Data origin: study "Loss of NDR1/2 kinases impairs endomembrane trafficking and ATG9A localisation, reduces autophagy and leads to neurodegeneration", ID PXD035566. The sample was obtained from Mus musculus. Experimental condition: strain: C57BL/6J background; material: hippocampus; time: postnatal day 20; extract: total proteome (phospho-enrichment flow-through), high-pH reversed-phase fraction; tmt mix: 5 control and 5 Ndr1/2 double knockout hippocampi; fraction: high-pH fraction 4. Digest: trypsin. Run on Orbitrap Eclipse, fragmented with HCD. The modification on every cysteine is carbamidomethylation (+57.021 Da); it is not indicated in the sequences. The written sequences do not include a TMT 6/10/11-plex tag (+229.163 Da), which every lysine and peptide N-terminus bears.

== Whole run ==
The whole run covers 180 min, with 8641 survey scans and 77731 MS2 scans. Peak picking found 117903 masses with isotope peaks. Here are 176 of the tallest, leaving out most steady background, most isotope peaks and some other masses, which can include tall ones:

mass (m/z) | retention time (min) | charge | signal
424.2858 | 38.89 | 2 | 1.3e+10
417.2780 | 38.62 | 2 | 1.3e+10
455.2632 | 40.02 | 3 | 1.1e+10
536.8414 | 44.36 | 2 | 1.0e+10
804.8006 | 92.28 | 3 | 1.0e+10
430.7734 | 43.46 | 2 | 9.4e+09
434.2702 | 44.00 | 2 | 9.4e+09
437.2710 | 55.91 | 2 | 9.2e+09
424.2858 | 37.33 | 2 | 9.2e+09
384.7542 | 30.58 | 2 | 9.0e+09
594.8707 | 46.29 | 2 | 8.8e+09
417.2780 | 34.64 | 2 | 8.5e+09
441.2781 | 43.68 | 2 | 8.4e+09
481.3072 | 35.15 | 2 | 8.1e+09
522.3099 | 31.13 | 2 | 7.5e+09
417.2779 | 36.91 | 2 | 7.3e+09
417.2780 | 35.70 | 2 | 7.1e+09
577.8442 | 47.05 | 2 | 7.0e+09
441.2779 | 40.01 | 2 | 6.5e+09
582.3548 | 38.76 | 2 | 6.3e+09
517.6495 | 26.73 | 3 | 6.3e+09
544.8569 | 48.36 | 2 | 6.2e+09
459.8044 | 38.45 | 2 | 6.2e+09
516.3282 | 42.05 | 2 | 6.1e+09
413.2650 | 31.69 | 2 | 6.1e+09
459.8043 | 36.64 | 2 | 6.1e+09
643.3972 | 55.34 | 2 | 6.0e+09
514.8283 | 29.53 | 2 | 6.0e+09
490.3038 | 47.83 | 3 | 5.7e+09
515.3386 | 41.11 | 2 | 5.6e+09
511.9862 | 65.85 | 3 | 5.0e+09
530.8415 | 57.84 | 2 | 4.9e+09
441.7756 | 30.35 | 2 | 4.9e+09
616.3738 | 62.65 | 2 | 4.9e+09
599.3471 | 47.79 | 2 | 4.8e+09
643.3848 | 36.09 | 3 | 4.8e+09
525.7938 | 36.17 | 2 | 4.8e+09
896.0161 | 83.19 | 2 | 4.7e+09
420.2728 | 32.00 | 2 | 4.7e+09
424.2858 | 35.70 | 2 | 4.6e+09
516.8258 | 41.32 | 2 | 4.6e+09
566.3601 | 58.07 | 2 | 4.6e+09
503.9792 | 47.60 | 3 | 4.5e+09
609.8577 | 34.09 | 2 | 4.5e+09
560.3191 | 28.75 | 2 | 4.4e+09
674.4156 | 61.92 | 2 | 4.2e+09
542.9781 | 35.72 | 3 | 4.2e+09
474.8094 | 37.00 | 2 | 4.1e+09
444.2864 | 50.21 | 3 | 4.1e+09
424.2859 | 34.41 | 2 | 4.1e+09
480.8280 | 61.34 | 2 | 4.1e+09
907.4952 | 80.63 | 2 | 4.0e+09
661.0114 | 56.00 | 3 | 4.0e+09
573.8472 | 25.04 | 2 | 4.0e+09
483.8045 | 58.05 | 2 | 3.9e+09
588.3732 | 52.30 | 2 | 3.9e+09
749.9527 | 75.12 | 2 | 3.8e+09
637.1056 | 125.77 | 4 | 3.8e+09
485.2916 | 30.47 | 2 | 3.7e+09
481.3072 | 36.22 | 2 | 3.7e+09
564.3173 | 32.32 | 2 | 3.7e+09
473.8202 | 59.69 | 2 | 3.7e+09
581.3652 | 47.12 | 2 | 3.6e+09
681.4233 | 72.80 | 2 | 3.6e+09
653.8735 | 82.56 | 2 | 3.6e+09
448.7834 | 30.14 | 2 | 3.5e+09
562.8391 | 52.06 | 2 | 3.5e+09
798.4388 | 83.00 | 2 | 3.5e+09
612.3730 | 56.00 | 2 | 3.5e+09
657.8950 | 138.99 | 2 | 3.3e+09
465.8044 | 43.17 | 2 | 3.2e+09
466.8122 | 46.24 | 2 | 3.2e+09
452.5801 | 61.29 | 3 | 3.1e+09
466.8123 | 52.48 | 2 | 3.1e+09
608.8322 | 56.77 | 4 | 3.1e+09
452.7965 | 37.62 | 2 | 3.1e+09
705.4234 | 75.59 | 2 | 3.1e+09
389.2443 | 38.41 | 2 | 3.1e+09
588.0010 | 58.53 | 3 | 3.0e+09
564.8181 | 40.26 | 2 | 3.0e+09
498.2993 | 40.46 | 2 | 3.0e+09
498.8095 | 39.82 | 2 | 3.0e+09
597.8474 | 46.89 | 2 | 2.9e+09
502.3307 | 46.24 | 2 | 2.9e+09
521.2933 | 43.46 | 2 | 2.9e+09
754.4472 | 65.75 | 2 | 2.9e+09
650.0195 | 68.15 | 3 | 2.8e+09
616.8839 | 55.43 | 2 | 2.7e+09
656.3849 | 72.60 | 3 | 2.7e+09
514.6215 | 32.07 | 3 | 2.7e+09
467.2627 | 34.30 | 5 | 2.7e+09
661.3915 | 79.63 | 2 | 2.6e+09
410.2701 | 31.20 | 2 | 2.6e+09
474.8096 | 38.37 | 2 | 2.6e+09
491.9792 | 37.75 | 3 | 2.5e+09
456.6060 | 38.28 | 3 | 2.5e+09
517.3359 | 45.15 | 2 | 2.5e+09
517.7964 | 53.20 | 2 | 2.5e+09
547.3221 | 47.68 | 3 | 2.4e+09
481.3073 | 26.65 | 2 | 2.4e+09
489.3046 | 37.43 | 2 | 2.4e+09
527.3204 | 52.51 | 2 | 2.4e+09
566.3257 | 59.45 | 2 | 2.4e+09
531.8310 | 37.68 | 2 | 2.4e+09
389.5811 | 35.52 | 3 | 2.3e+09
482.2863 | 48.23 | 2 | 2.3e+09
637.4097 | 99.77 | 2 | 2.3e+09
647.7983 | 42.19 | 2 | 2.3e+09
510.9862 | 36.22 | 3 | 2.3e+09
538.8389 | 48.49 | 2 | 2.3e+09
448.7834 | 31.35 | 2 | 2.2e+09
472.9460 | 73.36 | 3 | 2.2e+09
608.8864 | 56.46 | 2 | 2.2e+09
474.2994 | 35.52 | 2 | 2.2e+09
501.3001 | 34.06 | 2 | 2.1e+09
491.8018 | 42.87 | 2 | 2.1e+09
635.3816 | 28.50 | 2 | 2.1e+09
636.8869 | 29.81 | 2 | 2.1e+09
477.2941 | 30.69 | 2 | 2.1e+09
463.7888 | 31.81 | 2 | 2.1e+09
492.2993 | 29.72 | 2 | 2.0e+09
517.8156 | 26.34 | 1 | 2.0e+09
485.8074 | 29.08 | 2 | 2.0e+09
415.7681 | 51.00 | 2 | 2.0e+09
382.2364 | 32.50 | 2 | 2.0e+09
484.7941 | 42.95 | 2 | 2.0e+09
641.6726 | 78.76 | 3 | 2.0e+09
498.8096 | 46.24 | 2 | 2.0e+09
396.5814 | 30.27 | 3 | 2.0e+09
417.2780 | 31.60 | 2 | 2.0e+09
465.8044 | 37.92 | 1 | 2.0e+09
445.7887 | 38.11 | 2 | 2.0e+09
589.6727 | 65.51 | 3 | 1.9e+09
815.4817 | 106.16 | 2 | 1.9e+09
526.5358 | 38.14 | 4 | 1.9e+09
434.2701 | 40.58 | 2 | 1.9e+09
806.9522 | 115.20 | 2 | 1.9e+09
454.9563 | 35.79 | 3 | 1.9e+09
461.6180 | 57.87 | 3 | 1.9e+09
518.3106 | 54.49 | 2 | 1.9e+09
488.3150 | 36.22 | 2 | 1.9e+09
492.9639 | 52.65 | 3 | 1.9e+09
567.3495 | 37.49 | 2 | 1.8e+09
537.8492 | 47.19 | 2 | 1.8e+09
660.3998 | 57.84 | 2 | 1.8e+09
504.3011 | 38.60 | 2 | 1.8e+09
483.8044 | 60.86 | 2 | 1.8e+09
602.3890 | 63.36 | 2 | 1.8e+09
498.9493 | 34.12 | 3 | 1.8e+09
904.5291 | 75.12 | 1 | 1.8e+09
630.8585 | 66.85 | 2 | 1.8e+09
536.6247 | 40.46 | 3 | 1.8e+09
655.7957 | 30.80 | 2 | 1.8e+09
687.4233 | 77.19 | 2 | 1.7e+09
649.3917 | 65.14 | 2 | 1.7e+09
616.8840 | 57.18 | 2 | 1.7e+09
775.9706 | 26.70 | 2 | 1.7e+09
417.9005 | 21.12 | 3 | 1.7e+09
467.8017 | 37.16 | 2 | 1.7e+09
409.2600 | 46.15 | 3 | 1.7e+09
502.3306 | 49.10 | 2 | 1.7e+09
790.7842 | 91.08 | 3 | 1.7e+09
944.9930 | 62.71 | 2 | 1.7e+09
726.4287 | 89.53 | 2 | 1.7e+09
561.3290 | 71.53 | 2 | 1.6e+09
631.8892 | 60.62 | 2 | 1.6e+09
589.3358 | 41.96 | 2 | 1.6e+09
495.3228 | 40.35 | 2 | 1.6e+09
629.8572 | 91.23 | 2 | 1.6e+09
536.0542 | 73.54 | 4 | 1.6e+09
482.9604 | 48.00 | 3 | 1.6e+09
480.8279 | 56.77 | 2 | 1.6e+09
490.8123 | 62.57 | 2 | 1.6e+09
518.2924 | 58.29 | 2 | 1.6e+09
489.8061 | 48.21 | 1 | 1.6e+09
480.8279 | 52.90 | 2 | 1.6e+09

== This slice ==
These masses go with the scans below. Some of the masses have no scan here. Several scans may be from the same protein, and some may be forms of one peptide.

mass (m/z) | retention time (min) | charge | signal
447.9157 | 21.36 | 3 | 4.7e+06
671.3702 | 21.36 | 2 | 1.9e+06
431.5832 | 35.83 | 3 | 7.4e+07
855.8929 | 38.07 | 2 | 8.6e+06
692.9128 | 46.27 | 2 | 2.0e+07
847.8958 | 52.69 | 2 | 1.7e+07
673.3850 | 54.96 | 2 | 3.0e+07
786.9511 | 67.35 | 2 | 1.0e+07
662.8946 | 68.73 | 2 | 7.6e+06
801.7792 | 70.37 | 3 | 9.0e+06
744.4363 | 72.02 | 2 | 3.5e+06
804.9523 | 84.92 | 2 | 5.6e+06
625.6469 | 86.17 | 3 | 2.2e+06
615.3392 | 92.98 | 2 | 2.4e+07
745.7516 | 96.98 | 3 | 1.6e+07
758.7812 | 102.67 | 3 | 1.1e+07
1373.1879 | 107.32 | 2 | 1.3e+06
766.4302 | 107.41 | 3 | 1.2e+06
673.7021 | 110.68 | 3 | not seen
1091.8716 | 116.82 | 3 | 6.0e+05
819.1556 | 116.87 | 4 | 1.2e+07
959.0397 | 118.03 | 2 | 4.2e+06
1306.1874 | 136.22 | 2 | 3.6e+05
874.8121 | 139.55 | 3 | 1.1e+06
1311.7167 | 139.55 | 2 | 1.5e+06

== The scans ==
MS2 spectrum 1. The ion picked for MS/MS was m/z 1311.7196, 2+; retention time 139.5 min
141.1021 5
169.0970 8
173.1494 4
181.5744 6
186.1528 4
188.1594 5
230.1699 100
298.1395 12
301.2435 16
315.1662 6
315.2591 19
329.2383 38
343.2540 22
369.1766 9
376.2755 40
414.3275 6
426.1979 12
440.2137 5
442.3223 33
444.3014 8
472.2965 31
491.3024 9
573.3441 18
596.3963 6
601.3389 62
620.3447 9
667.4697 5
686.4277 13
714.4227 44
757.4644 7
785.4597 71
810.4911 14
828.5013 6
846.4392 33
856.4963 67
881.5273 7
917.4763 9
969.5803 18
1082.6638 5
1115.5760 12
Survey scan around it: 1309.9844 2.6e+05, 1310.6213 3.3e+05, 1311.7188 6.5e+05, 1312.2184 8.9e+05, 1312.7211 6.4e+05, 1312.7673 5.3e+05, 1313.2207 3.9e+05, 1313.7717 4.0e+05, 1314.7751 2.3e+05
Assignments:
376.2755 y(1)
491.3024 y(2)
620.3447 y(3)
846.4392 y(5)
917.4763 y(6)
1115.5760 y(8)
343.2540 b(1)
472.2965 b(2)
601.3389 b(3)
714.4227 b(4)
785.4597 b(5)
856.4963 b(6)
969.5803 b(7)
1082.6638 b(8)
315.2591 a(1)
444.3014 a(2)
573.3441 a(3)
686.4277 a(4)
757.4644 a(5)
828.5013 a(6)
141.1021 internal-PA-CO
169.0970 internal-PA
298.1395 internal-PAE
426.1979 internal-PAEQ
230.1699 whole tag
Candidate: IEELAAILPAEQPTAPEEDK
Est. probability: 99%
Source protein: (E3-independent) E2 ubiquitin-conjugating enzyme UBE2O (Ube2o, Q6ZPJ3)

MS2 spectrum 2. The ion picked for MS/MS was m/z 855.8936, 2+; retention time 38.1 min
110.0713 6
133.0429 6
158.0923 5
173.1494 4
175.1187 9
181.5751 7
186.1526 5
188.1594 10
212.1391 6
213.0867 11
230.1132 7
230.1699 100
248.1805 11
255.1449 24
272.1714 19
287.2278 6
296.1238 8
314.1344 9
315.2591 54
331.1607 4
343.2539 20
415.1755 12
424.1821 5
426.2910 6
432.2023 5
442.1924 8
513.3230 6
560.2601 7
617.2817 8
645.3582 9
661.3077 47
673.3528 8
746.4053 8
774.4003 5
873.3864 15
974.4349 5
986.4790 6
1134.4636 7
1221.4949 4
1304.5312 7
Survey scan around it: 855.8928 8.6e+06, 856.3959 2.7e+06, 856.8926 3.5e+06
Assignments:
175.1187 y(1)
272.1714 y(2)
432.2023 y(3)
560.2601 y(4)
661.3077 y(5)
873.3864 y(7)
974.4349 y(8)
1134.4636 y(9)
1221.4949 y(10)
343.2539 b(1)
158.0923 y(1)-NH3
255.1449 y(2)-NH3
415.1755 y(3)-NH3
1304.5312 y(11)-CH4SO
426.2910 b(2)-CH4SO
513.3230 b(3)-CH4SO
673.3528 b(4)-CH4SO
774.4003 b(5)-CH4SO
986.4790 b(7)-CH4SO
315.2591 a(1)
213.0867 internal-PD
230.1132 internal-TQ
296.1238 internal-TPD-H2O
314.1344 internal-TPD
442.1924 internal-PDTQ
133.0429 imm. C(cam)
230.1699 whole tag
Candidate: IM(+15.99)SCTPDTQCPR
Est. probability: 99%
Source protein: (E3-independent) E2 ubiquitin-conjugating enzyme UBE2O (Ube2o, Q6ZPJ3)

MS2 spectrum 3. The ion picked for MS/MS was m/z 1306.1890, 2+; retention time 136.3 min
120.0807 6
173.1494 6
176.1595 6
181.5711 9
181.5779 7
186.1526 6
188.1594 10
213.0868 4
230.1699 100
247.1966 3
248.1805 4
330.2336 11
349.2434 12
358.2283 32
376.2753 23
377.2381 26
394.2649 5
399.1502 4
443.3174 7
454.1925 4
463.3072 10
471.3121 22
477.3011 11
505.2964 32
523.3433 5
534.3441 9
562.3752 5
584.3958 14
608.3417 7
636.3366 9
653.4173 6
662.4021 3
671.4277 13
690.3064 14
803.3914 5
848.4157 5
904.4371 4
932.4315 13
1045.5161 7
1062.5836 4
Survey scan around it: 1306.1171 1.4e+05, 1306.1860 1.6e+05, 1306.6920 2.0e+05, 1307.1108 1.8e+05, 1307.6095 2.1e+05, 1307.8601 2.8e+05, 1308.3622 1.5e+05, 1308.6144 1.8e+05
Assignments:
376.2753 y(1)
463.3072 y(2)
562.3752 y(3)
1062.5836 y(7)
358.2283 b(1)
471.3121 b(2)
584.3958 b(3)
671.4277 b(4)
653.4173 b(4)-H2O
330.2336 a(1)
443.3174 a(2)
120.0807 imm. F
230.1699 whole tag
Candidate: QLLSLTNQCFDIEEEVSK
Est. probability: 90%
Source protein: Serine/threonine-protein kinase TBK1 (Tbk1, Q9WUN2)

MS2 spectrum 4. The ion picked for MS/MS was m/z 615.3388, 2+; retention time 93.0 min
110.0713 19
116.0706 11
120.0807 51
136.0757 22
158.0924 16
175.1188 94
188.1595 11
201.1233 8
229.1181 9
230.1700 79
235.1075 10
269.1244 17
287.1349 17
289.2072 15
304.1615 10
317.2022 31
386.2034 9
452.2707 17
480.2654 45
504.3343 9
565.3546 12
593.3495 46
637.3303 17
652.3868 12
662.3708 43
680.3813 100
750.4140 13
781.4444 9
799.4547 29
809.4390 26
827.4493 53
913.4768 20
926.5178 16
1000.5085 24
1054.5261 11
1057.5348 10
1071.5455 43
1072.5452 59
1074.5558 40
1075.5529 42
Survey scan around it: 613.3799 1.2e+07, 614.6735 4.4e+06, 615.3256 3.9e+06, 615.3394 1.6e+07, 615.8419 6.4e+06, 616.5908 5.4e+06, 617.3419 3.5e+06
Assignments:
175.1188 y(1)
304.1615 y(2)
637.3303 y(5)
750.4140 y(6)
913.4768 y(7)
317.2022 b(1)
480.2654 b(2)
593.3495 b(3)
680.3813 b(4)
827.4493 b(5)
926.5178 b(6)
158.0924 y(1)-NH3
287.1349 y(2)-NH3
386.2034 y(3)-NH3
662.3708 b(4)-H2O
809.4390 b(5)-H2O
289.2072 a(1)
452.2707 a(2)
565.3546 a(3)
652.3868 a(4)
799.4547 a(5)
201.1233 internal-LS
229.1181 internal-VE
235.1075 internal-SF
120.0807 imm. F
136.0757 imm. Y
230.1700 whole tag
Candidate: SYLSFVER
Est. probability: 99%
Source protein: BMP/retinoic acid-inducible neural-specific protein 1 (Brinp1, Q920P3)

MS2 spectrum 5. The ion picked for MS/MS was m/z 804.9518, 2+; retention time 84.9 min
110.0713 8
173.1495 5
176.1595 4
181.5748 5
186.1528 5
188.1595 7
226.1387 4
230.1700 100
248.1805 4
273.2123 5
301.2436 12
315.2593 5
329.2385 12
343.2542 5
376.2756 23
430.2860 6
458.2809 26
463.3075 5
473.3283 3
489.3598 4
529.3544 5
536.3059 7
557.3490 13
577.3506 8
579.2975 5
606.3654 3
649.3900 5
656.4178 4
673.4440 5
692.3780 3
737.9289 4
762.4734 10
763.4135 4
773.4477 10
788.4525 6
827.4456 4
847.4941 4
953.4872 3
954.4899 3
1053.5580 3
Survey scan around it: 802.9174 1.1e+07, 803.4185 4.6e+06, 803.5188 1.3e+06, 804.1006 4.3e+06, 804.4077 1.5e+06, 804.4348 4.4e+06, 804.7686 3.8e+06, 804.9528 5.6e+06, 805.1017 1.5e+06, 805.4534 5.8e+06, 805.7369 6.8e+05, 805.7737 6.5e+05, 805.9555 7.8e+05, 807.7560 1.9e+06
Assignments:
376.2756 y(1)
463.3075 y(2)
577.3506 y(3)
692.3780 y(4)
763.4135 y(5)
953.4872 y(6)
329.2385 b(1)
458.2809 b(2)
557.3490 b(3)
656.4178 b(4)
301.2436 a(1)
430.2860 a(2)
529.3544 a(3)
230.1700 whole tag
954.4899 y(6) iso1
Candidate: VEVVW(+3.99)ADNSK
Est. probability: 90%
Source protein: (E3-independent) E2 ubiquitin-conjugating enzyme UBE2O (Ube2o, Q6ZPJ3)

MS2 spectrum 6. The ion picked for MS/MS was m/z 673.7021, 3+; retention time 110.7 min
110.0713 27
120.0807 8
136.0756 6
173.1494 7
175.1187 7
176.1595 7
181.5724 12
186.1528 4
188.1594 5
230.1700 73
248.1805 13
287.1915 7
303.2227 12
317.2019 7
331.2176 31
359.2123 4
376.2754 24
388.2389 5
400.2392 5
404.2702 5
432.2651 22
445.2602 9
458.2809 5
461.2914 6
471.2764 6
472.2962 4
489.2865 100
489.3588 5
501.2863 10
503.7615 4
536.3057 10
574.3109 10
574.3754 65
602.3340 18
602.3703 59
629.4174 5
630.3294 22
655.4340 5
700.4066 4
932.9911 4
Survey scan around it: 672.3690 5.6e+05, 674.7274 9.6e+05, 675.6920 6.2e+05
Assignments:
376.2754 y(1)
489.3588 y(2)
458.2809 b(2)
503.7615 b(7)++
120.0807 imm. F
136.0756 imm. Y
230.1700 whole tag
Candidate: LDGYRGDFETFIK
Est. probability: 90%
Source protein: ATP-binding cassette sub-family F member 3 (Abcf3, Q8K268)

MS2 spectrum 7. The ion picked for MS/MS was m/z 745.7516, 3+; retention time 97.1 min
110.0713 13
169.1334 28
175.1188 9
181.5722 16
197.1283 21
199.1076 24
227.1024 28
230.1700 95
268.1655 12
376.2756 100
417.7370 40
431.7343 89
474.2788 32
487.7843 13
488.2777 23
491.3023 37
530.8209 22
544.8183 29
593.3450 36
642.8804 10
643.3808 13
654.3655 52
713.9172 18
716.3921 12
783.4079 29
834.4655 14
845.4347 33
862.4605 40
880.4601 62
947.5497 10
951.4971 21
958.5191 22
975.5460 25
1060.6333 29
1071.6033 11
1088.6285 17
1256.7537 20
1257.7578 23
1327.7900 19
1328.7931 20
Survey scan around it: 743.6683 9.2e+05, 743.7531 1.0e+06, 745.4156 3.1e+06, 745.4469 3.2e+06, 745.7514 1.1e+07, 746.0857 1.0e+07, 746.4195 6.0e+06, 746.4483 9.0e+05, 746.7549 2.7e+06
Assignments:
376.2756 y(1)
491.3023 y(2)
654.3655 y(3)
783.4079 y(4)
880.4601 y(5)
951.4971 y(6)
862.4605 b(5)
431.7343 b(5)++
975.5460 b(6)
488.2777 b(6)++
1088.6285 b(7)
544.8183 b(7)++
593.3450 b(8)++
642.8804 b(9)++
474.2788 y(2)-NH3
716.3921 b(4)-NH3
845.4347 b(5)-NH3
958.5191 b(6)-NH3
1071.6033 b(7)-NH3
834.4655 a(5)
947.5497 a(6)
1060.6333 a(7)
169.1334 internal-PV-CO
197.1283 internal-PV
199.1076 internal-PE-CO
227.1024 internal-PE
268.1655 internal-PVA
230.1700 whole tag
643.3808 b(9)++ iso1
Candidate: FAREEIIPVAPEYDK
Est. probability: 99%
Source protein: Medium-chain specific acyl-CoA dehydrogenase, mitochondrial (Acadm, P45952)

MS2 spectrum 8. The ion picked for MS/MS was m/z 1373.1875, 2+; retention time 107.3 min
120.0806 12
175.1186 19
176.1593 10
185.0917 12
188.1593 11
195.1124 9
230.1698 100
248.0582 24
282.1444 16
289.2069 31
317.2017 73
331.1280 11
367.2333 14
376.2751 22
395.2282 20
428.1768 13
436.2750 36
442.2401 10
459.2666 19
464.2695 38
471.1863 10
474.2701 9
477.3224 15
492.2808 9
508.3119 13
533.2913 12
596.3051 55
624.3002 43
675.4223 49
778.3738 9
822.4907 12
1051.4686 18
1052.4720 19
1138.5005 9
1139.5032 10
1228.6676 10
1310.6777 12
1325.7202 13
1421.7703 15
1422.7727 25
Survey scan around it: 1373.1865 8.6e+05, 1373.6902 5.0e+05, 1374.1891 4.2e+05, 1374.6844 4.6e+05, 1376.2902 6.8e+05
Assignments:
175.1186 y(1)
459.2666 y(4)
1421.7703 y(13)
317.2017 b(1)
464.2695 b(2)
624.3002 b(3)
778.3738 b(5)
1051.4686 b(8)
1138.5005 b(9)
442.2401 y(4)-NH3
289.2069 a(1)
436.2750 a(2)
596.3051 a(3)
185.0917 internal-SP
195.1124 internal-PP
282.1444 internal-SPP
395.2282 internal-PPSI
428.1768 internal-PGGTD
492.2808 internal-PPPSI
508.3119 internal-PPSII
120.0806 imm. F
230.1698 whole tag
1052.4720 b(8) iso1
1139.5032 b(9) iso1
1422.7727 y(13) iso1
Candidate: SFCPGGTDSVSPPPSIITQENLGR
Est. probability: 90%
Source protein: (E3-independent) E2 ubiquitin-conjugating enzyme UBE2O (Ube2o, Q6ZPJ3)

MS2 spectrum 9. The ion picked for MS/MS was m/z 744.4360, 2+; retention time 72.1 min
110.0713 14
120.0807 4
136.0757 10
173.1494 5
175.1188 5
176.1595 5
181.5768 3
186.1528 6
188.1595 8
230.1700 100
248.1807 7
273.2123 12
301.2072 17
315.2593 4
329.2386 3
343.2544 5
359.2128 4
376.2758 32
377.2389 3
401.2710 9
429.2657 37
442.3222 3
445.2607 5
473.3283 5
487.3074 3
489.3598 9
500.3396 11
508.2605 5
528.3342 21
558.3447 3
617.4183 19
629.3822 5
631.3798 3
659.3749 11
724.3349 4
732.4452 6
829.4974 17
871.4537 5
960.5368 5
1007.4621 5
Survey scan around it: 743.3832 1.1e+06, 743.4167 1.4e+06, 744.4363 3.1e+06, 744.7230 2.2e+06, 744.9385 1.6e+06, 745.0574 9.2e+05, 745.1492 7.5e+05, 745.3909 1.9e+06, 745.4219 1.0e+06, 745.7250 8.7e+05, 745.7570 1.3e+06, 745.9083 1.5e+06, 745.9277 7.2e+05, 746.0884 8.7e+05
Assignments:
376.2758 y(1)
489.3598 y(2)
617.4183 y(4)
732.4452 y(5)
829.4974 y(6)
960.5368 y(7)
301.2072 b(1)
429.2657 b(2)
528.3342 b(3)
659.3749 b(4)
871.4537 b(6)
273.2123 a(1)
401.2710 a(2)
500.3396 a(3)
631.3798 a(4)
230.1700 whole tag
Candidate: AQVMPN(+0.98)GALK
Est. probability: 99%
Source protein: (E3-independent) E2 ubiquitin-conjugating enzyme UBE2O (Ube2o, Q6ZPJ3)

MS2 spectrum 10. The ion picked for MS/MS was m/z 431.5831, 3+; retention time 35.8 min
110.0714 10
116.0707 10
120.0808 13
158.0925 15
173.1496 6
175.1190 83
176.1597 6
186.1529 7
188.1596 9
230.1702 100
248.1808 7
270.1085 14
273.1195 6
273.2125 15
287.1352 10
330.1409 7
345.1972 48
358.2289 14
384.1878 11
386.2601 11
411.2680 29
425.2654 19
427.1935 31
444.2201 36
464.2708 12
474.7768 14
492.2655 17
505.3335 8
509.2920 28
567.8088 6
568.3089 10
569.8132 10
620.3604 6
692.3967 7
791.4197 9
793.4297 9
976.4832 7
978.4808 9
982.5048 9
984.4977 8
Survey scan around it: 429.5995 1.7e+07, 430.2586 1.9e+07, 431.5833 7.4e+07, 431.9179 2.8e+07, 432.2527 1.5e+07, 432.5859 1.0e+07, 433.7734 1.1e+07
Assignments:
175.1190 y(1)
444.2201 y(4)
474.7768 y(6)++
345.1972 b(1)
492.2655 b(2)
425.2654 b(3)++
158.0925 y(1)-NH3
273.1195 y(2)-NH3
330.1409 y(3)-NH3
427.1935 y(4)-NH3
464.2708 a(2)
270.1085 internal-PGD
505.3335 internal-FK
120.0808 imm. F
230.1702 whole tag
Candidate: DFKPGDR
Est. probability: 98%
Source protein: (E3-independent) E2 ubiquitin-conjugating enzyme UBE2O (Ube2o, Q6ZPJ3)

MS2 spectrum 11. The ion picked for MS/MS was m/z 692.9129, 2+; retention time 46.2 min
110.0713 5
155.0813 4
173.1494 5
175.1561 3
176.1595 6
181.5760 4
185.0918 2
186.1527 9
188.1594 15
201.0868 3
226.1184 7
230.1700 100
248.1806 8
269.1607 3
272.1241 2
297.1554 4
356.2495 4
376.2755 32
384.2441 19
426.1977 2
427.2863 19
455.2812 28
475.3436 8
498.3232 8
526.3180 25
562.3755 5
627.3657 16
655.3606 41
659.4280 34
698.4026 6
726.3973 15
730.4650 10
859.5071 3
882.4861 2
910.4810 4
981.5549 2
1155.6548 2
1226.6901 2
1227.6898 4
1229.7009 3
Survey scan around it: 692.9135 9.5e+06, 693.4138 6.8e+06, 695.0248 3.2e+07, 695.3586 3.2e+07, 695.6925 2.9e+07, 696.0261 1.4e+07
Assignments:
376.2755 y(1)
475.3436 y(2)
562.3755 y(3)
659.4280 y(4)
730.4650 y(5)
859.5071 y(6)
384.2441 b(2)
455.2812 b(3)
526.3180 b(4)
655.3606 b(5)
726.3973 b(6)
910.4810 b(8)
356.2495 a(2)
427.2863 a(3)
498.3232 a(4)
627.3657 a(5)
698.4026 a(6)
882.4861 a(8)
185.0918 internal-PS
201.0868 internal-AE
272.1241 internal-AAE
230.1700 whole tag
Candidate: PGAAEAPSVK
Est. probability: 90%

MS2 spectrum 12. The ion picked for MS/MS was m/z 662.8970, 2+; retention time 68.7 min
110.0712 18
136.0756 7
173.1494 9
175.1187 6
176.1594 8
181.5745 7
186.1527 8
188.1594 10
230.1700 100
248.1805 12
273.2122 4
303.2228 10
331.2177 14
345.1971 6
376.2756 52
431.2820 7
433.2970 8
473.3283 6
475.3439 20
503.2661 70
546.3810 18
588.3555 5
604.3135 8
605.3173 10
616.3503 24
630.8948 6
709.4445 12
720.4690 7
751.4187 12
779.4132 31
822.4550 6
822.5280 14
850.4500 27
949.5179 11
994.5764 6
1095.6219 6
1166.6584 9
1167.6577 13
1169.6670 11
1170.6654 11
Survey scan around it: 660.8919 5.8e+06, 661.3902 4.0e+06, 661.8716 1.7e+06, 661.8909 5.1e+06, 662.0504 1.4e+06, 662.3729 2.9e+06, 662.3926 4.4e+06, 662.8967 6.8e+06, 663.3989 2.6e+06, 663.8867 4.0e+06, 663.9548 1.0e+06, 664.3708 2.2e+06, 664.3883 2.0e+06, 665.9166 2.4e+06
Assignments:
376.2756 y(1)
475.3439 y(2)
546.3810 y(3)
709.4445 y(4)
822.5280 y(5)
994.5764 y(7)
331.2177 b(1)
503.2661 b(3)
616.3503 b(4)
779.4132 b(5)
850.4500 b(6)
949.5179 b(7)
303.2228 a(1)
588.3555 a(4)
751.4187 a(5)
822.4550 a(6)
136.0756 imm. Y
230.1700 whole tag
Candidate: TGDLYAVK
Est. probability: 99%
Source protein: Serine/threonine-protein kinase TBK1 (Tbk1, Q9WUN2)

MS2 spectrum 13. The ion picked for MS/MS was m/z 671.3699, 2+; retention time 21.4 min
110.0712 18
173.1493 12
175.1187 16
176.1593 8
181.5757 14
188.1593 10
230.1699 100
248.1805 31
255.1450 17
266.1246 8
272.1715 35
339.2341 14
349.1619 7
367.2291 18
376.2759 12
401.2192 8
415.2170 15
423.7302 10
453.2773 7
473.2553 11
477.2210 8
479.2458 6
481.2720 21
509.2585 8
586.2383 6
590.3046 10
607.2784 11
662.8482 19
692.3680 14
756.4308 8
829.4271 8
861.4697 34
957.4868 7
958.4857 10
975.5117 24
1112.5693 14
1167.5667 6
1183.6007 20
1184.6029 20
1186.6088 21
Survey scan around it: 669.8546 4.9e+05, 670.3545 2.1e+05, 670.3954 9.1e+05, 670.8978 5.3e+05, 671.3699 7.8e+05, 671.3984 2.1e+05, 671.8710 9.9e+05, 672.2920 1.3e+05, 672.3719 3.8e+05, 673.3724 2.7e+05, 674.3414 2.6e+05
Assignments:
175.1187 y(1)
272.1715 y(2)
861.4697 y(7)
975.5117 y(8)
367.2291 b(1)
481.2720 b(2)
692.3680 b(4)
829.4271 b(5)
415.2170 b(5)++
957.4868 b(6)
479.2458 b(6)++
255.1450 y(2)-NH3
958.4857 y(8)-NH3
339.2341 a(1)
453.2773 a(2)
266.1246 internal-HQ
349.1619 internal-PNH
477.2210 internal-PNHQ
590.3046 internal-PNHQL
110.0712 imm. H
230.1699 whole tag
Candidate: HNPNHQLPR
Est. probability: 99%
Source protein: BMP/retinoic acid-inducible neural-specific protein 1 (Brinp1, Q920P3)

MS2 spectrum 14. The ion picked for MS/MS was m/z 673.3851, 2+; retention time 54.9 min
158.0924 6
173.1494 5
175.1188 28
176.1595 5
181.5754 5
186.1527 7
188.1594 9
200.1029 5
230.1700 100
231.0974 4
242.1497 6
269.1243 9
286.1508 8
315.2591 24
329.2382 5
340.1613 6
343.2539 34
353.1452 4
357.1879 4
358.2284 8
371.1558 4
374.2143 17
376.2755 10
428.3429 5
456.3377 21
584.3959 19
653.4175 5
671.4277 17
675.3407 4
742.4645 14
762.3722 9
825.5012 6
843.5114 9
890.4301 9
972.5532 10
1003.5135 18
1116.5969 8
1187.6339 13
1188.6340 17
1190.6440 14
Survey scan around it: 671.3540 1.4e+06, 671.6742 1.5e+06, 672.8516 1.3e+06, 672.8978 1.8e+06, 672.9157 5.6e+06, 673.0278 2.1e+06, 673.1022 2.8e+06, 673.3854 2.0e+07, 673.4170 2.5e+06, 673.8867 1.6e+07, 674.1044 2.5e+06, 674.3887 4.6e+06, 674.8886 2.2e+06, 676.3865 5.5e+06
Assignments:
175.1188 y(1)
374.2143 y(3)
675.3407 y(6)
762.3722 y(7)
890.4301 y(8)
1003.5135 y(9)
343.2539 b(1)
456.3377 b(2)
584.3959 b(3)
671.4277 b(4)
742.4645 b(5)
843.5114 b(6)
972.5532 b(7)
158.0924 y(1)-NH3
286.1508 y(2)-NH3
357.1879 y(3)-NH3
653.4175 b(4)-H2O
825.5012 b(6)-H2O
315.2591 a(1)
428.3429 a(2)
200.1029 internal-AQ
231.0974 internal-TE
242.1497 internal-LQ
230.1700 whole tag
Candidate: LLQSATEAQR
Est. probability: 99%
Source protein: BMP/retinoic acid-inducible neural-specific protein 1 (Brinp1, Q920P3)

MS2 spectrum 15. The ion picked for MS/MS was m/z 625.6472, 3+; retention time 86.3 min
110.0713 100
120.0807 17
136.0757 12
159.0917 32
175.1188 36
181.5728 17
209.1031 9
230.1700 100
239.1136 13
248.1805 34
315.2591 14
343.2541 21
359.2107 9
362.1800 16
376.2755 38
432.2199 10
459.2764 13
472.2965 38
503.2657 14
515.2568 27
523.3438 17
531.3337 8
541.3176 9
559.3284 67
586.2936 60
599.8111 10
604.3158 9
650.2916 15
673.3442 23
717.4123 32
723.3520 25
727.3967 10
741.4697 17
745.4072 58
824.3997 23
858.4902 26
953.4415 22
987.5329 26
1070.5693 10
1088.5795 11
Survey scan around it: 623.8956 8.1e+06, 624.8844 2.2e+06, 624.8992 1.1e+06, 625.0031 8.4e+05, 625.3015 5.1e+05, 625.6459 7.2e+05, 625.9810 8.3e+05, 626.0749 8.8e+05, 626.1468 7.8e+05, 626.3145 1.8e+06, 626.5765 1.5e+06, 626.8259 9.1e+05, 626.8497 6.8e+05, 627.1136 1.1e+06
Assignments:
175.1188 y(1)
432.2199 y(3)
650.2916 y(5)
343.2541 b(1)
472.2965 b(2)
559.3284 b(3)
745.4072 b(4)
858.4902 b(5)
987.5329 b(6)
1088.5795 b(7)
515.2568 y(4)-CH4SO
586.2936 y(5)-CH4SO
723.3520 y(6)-CH4SO
824.3997 y(7)-CH4SO
953.4415 y(8)-CH4SO
541.3176 b(3)-H2O
727.3967 b(4)-H2O
1070.5693 b(7)-H2O
604.3158 b(8)-H2O++
315.2591 a(1)
531.3337 a(3)
717.4123 a(4)
209.1031 internal-HA
239.1136 internal-TH
110.0713 imm. H
159.0917 imm. W
230.1700 whole tag
Candidate: IESWLETHAM(+15.99)QER
Est. probability: 99%
Source protein: (E3-independent) E2 ubiquitin-conjugating enzyme UBE2O (Ube2o, Q6ZPJ3)

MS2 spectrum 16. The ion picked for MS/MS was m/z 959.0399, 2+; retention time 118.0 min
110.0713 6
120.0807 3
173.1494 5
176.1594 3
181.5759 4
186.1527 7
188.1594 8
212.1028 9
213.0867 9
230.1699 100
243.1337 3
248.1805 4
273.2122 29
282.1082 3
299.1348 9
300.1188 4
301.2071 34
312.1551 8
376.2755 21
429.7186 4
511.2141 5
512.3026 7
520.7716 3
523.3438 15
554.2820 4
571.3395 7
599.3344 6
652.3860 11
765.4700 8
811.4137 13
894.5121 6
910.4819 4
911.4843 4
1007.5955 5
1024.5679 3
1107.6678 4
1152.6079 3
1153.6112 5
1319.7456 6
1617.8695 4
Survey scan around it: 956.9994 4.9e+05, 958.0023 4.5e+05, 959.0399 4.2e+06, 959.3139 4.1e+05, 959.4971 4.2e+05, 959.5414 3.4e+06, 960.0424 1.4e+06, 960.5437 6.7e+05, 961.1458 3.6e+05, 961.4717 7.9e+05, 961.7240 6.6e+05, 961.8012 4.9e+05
Assignments:
376.2755 y(1)
523.3438 y(2)
652.3860 y(3)
765.4700 y(4)
894.5121 y(5)
1007.5955 y(6)
301.2071 b(1)
512.3026 b(3)
599.3344 b(4)
811.4137 b(6)
910.4819 b(7)
1152.6079 b(9)
273.2122 a(1)
571.3395 a(4)
212.1028 internal-PN
213.0867 internal-PD
243.1337 internal-LE
282.1082 internal-SPD-H2O
299.1348 internal-PNS
300.1188 internal-SPD
312.1551 internal-PDV
511.2141 internal-PNSPD
554.2820 internal-PDVLE
120.0807 imm. F
230.1699 whole tag
911.4843 b(7) iso1
1153.6112 b(9) iso1
Candidate: APNSPDVLEIEFK
Est. probability: 99%
Source protein: Argininosuccinate synthase (Ass1, P16460)

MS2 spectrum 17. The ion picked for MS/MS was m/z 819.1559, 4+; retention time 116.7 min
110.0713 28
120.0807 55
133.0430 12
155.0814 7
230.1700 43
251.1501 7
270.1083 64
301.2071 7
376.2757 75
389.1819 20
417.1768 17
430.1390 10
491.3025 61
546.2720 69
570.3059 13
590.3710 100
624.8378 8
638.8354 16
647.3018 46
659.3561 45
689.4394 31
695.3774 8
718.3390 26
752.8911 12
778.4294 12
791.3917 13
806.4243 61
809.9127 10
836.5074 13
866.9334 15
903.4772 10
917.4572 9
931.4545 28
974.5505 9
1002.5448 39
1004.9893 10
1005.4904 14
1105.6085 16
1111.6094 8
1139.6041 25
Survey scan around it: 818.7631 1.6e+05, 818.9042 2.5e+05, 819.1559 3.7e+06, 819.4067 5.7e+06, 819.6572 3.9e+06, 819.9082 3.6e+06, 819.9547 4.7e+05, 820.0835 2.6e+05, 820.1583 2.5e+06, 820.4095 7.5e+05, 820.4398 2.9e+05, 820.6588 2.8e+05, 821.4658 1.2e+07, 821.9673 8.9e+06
Assignments:
376.2757 y(1)
491.3025 y(2)
590.3710 y(3)
689.4394 y(4)
836.5074 y(5)
1105.6085 y(8)
546.2720 b(3)
659.3561 b(4)
806.4243 b(5)
903.4772 b(6)
1002.5448 b(7)
1139.6041 b(8)
570.3059 b(8)++
638.8354 b(9)++
695.3774 b(10)++
752.8911 b(11)++
809.9127 b(12)++
866.9334 b(13)++
931.4545 b(14)++
1004.9893 b(15)++
778.4294 a(5)
974.5505 a(7)
1111.6094 a(8)
155.0814 internal-PG
251.1501 internal-HL
270.1083 internal-PGD
417.1768 internal-PGDF
430.1390 internal-CPGD
110.0713 imm. H
120.0807 imm. F
133.0430 imm. C(cam)
230.1700 whole tag
1005.4904 b(15)++ iso1
Candidate: SNDLFPVHHLDNNEFCPGDFVVDK
Est. probability: 99%
Source protein: (E3-independent) E2 ubiquitin-conjugating enzyme UBE2O (Ube2o, Q6ZPJ3)

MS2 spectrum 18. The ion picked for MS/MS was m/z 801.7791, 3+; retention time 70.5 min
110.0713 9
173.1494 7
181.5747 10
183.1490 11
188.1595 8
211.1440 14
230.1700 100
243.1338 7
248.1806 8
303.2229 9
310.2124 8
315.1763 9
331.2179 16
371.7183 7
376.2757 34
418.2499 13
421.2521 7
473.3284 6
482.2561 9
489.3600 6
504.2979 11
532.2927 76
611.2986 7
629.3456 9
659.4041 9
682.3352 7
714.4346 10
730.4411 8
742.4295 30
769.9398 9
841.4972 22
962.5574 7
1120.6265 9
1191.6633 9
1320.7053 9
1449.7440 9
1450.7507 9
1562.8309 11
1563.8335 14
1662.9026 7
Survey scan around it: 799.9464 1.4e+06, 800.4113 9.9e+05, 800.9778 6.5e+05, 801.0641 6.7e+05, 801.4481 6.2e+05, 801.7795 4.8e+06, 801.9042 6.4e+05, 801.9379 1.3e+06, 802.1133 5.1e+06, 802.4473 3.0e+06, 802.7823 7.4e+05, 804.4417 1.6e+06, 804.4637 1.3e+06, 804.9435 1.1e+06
Assignments:
376.2757 y(1)
962.5574 y(7)
1120.6265 y(9)
1191.6633 y(10)
1320.7053 y(11)
1449.7440 y(12)
1562.8309 y(13)
331.2179 b(1)
418.2499 b(2)
532.2927 b(3)
629.3456 b(4)
742.4295 b(5)
841.4972 b(6)
659.4041 y(4)-NH3
730.4411 y(5)-NH3
303.2229 a(1)
504.2979 a(3)
714.4346 a(5)
183.1490 internal-PL-CO
211.1440 internal-PL
243.1338 internal-LE
310.2124 internal-PLV
230.1700 whole tag
1450.7507 y(12) iso1
1563.8335 y(13) iso1
Candidate: TSNPLVLEEASASQAGSRK
Est. probability: 99%
Source protein: ATP-binding cassette sub-family F member 3 (Abcf3, Q8K268)

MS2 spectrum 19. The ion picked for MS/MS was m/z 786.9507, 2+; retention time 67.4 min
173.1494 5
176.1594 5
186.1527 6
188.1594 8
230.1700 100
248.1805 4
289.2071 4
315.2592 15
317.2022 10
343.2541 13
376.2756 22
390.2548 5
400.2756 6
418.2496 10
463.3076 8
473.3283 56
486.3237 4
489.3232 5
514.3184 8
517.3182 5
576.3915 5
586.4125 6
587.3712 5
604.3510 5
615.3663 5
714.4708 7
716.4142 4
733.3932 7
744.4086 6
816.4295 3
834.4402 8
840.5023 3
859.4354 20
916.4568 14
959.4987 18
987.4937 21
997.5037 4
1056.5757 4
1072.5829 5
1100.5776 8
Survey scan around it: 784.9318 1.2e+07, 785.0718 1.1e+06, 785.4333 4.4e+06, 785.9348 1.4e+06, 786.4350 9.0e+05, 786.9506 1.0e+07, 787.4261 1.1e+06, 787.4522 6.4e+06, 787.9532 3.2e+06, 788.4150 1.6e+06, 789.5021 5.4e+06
Assignments:
376.2756 y(1)
473.3283 y(2)
586.4125 y(3)
714.4708 y(5)
343.2541 b(1)
400.2756 b(2)
514.3184 b(3)
615.3663 b(4)
744.4086 b(5)
859.4354 b(6)
916.4568 b(7)
987.4937 b(8)
1100.5776 b(9)
315.2592 a(1)
486.3237 a(3)
587.3712 a(4)
716.4142 a(5)
959.4987 a(8)
1072.5829 a(9)
230.1700 whole tag
Candidate: IGNTEDGALPK
Est. probability: 99%
Source protein: (E3-independent) E2 ubiquitin-conjugating enzyme UBE2O (Ube2o, Q6ZPJ3)

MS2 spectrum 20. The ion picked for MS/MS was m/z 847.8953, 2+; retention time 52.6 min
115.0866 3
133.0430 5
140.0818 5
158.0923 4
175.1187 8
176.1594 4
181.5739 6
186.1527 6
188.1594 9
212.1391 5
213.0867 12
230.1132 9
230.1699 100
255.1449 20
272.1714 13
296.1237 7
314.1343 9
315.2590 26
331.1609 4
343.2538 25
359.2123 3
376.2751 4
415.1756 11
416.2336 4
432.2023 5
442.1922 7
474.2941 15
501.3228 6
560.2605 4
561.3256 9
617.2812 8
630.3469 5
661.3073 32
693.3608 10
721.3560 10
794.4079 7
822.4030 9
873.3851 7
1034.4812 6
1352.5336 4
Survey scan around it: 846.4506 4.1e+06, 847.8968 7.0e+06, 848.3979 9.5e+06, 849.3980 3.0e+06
Relative to scan 2, this peptide measures about 16.00 Da lighter. The peaks in common include that scan's b(1), y(1), y(2), y(3), y(4), y(5) and y(7).
Assignments:
175.1187 y(1)
272.1714 y(2)
432.2023 y(3)
560.2605 y(4)
661.3073 y(5)
873.3851 y(7)
1352.5336 y(11)
343.2538 b(1)
474.2941 b(2)
561.3256 b(3)
721.3560 b(4)
822.4030 b(5)
1034.4812 b(7)
158.0923 y(1)-NH3
255.1449 y(2)-NH3
415.1756 y(3)-NH3
315.2590 a(1)
693.3608 a(4)
794.4079 a(5)
213.0867 internal-PD
230.1132 internal-TQ
296.1237 internal-TPD-H2O
314.1343 internal-TPD
442.1922 internal-PDTQ
133.0430 imm. C(cam)
230.1699 whole tag
Candidate: IMSCTPDTQCPR
Est. probability: 99%
Source protein: (E3-independent) E2 ubiquitin-conjugating enzyme UBE2O (Ube2o, Q6ZPJ3)

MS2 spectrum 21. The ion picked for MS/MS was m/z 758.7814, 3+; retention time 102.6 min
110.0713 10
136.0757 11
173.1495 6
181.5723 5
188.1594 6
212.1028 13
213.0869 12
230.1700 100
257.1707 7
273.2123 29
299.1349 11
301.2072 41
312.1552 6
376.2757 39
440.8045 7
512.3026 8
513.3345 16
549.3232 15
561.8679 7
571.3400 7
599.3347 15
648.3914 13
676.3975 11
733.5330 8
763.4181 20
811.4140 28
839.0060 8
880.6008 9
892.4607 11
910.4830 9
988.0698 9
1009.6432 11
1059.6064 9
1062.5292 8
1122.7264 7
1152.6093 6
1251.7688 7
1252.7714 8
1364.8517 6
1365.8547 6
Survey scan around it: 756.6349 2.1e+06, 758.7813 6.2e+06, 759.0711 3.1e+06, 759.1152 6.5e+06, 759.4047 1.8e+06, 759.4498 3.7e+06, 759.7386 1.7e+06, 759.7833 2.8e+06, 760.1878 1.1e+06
Against scan 16, the neutral mass is about 357.26 Da heavier. The peaks in common include scan 16's b(1), b(3), b(4), b(6), b(7), b(9) and y(1). Shifted by that mass: that scan's y(2) to 880.6008 (y(3) here), y(3) to 1009.6432 (y(4) here), y(4) to 1122.7264 (y(5) here), y(5) to 1251.7688 (y(6) here), y(6) to 1364.8517 (y(7) here).
Assignments:
376.2757 y(1)
733.5330 y(2)
880.6008 y(3)
440.8045 y(3)++
1009.6432 y(4)
1122.7264 y(5)
561.8679 y(5)++
1251.7688 y(6)
1364.8517 y(7)
301.2072 b(1)
512.3026 b(3)
599.3347 b(4)
811.4140 b(6)
910.4830 b(7)
1152.6093 b(9)
273.2123 a(1)
571.3400 a(4)
212.1028 internal-PN
213.0869 internal-PD
299.1349 internal-PNS
312.1552 internal-PDV
230.1700 whole tag
1252.7714 y(6) iso1
1365.8547 y(7) iso1
Candidate: APNSPDVLEIEFKK
Est. probability: 99%
Source protein: Argininosuccinate synthase (Ass1, P16460)
Further peaks fit a co-eluting peptide: TFAVDETSVSGYIYHK (3+), giving y(2) 513.3345, b(3) 549.3232, b(4) 648.3914, y(3) 676.3975, b(5) 763.4181, b(6) 892.4607

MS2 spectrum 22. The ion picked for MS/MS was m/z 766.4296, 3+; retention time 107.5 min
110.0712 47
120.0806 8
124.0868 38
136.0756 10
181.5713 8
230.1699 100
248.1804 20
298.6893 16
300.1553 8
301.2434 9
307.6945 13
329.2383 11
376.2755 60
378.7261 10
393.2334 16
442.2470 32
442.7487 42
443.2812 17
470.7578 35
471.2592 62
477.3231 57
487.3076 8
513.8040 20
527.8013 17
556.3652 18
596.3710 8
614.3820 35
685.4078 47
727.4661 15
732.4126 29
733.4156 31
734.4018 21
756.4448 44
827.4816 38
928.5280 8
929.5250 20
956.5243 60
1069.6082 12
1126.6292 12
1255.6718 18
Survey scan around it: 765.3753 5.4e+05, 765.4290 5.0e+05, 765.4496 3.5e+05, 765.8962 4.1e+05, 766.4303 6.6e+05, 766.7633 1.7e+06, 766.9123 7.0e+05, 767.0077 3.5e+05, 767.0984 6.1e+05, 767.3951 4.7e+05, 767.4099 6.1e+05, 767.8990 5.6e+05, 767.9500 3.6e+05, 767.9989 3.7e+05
Assignments:
376.2755 y(1)
477.3231 y(2)
614.3820 y(3)
307.6945 y(3)++
727.4661 y(4)
929.5250 y(6)
329.2383 b(1)
443.2812 b(2)
556.3652 b(3)
685.4078 b(4)
756.4448 b(5)
827.4816 b(6)
956.5243 b(7)
1069.6082 b(8)
1126.6292 b(9)
1255.6718 b(10)
596.3710 y(3)-H2O
298.6893 y(3)-H2O++
301.2434 a(1)
928.5280 a(7)
300.1553 internal-ELG
110.0712 imm. H
230.1699 whole tag
Candidate: VNLEAAELGEISDIHTK
Est. probability: 99%
Source protein: Serine/threonine-protein kinase TBK1 (Tbk1, Q9WUN2)

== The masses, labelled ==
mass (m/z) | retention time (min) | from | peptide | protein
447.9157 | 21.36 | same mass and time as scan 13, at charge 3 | HNPNHQLPR | Brinp1
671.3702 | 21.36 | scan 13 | HNPNHQLPR | Brinp1
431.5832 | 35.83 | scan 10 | DFKPGDR | Ube2o
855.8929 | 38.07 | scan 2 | IM(+15.99)SCTPDTQCPR | Ube2o
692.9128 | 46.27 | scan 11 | PGAAEAPSVK | -
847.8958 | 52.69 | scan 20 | IMSCTPDTQCPR | Ube2o
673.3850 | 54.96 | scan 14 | LLQSATEAQR | Brinp1
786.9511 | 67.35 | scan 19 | IGNTEDGALPK | Ube2o
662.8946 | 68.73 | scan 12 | TGDLYAVK | Tbk1
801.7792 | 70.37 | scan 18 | TSNPLVLEEASASQAGSRK | Abcf3
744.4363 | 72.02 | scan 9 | AQVMPN(+0.98)GALK | Ube2o
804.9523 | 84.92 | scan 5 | VEVVW(+3.99)ADNSK | Ube2o
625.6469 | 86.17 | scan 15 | IESWLETHAM(+15.99)QER | Ube2o
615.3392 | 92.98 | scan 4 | SYLSFVER | Brinp1
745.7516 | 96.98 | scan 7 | FAREEIIPVAPEYDK | Acadm
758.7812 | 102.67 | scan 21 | APNSPDVLEIEFKK | Ass1
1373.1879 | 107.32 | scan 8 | SFCPGGTDSVSPPPSIITQENLGR | Ube2o
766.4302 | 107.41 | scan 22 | VNLEAAELGEISDIHTK | Tbk1
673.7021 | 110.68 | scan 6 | LDGYRGDFETFIK | Abcf3
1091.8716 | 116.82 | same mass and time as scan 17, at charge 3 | SNDLFPVHHLDNNEFCPGDFVVDK | Ube2o
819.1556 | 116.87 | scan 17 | SNDLFPVHHLDNNEFCPGDFVVDK | Ube2o
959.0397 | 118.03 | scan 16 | APNSPDVLEIEFK | Ass1
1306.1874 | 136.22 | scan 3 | QLLSLTNQCFDIEEEVSK | Tbk1
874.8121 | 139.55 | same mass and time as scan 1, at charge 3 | IEELAAILPAEQPTAPEEDK | Ube2o
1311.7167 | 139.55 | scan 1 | IEELAAILPAEQPTAPEEDK | Ube2o

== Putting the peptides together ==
- Scans 1, 2, 5, 8, 9, 10, 15, 17, 19 and 20: 9 peptides of (E3-independent) E2 ubiquitin-conjugating enzyme UBE2O (Ube2o, Q6ZPJ3). These scans cover residues 307-330, 392-403, 532-538, 565-588, 657-667, 685-694, 750-769 and 1139-1161 of its 1288 residues.
- Scans 3, 12 and 22: 3 peptides of Serine/threonine-protein kinase TBK1 (Tbk1, Q9WUN2). These scans cover residues 31-38, 488-504 and 629-646 of its 729 residues.
- Scans 4, 13 and 14: 3 peptides of BMP/retinoic acid-inducible neural-specific protein 1 (Brinp1, Q920P3). These scans cover residues 53-60, 344-353 and 372-380 of its 760 residues.
- Scans 6 and 18: 2 peptides of ATP-binding cassette sub-family F member 3 (Abcf3, Q8K268). These scans cover residues 145-163 and 402-414 of its 709 residues.
- Scans 16 and 21: 2 peptides of Argininosuccinate synthase (Ass1, P16460). These scans cover residues 216-229 of its 412 residues.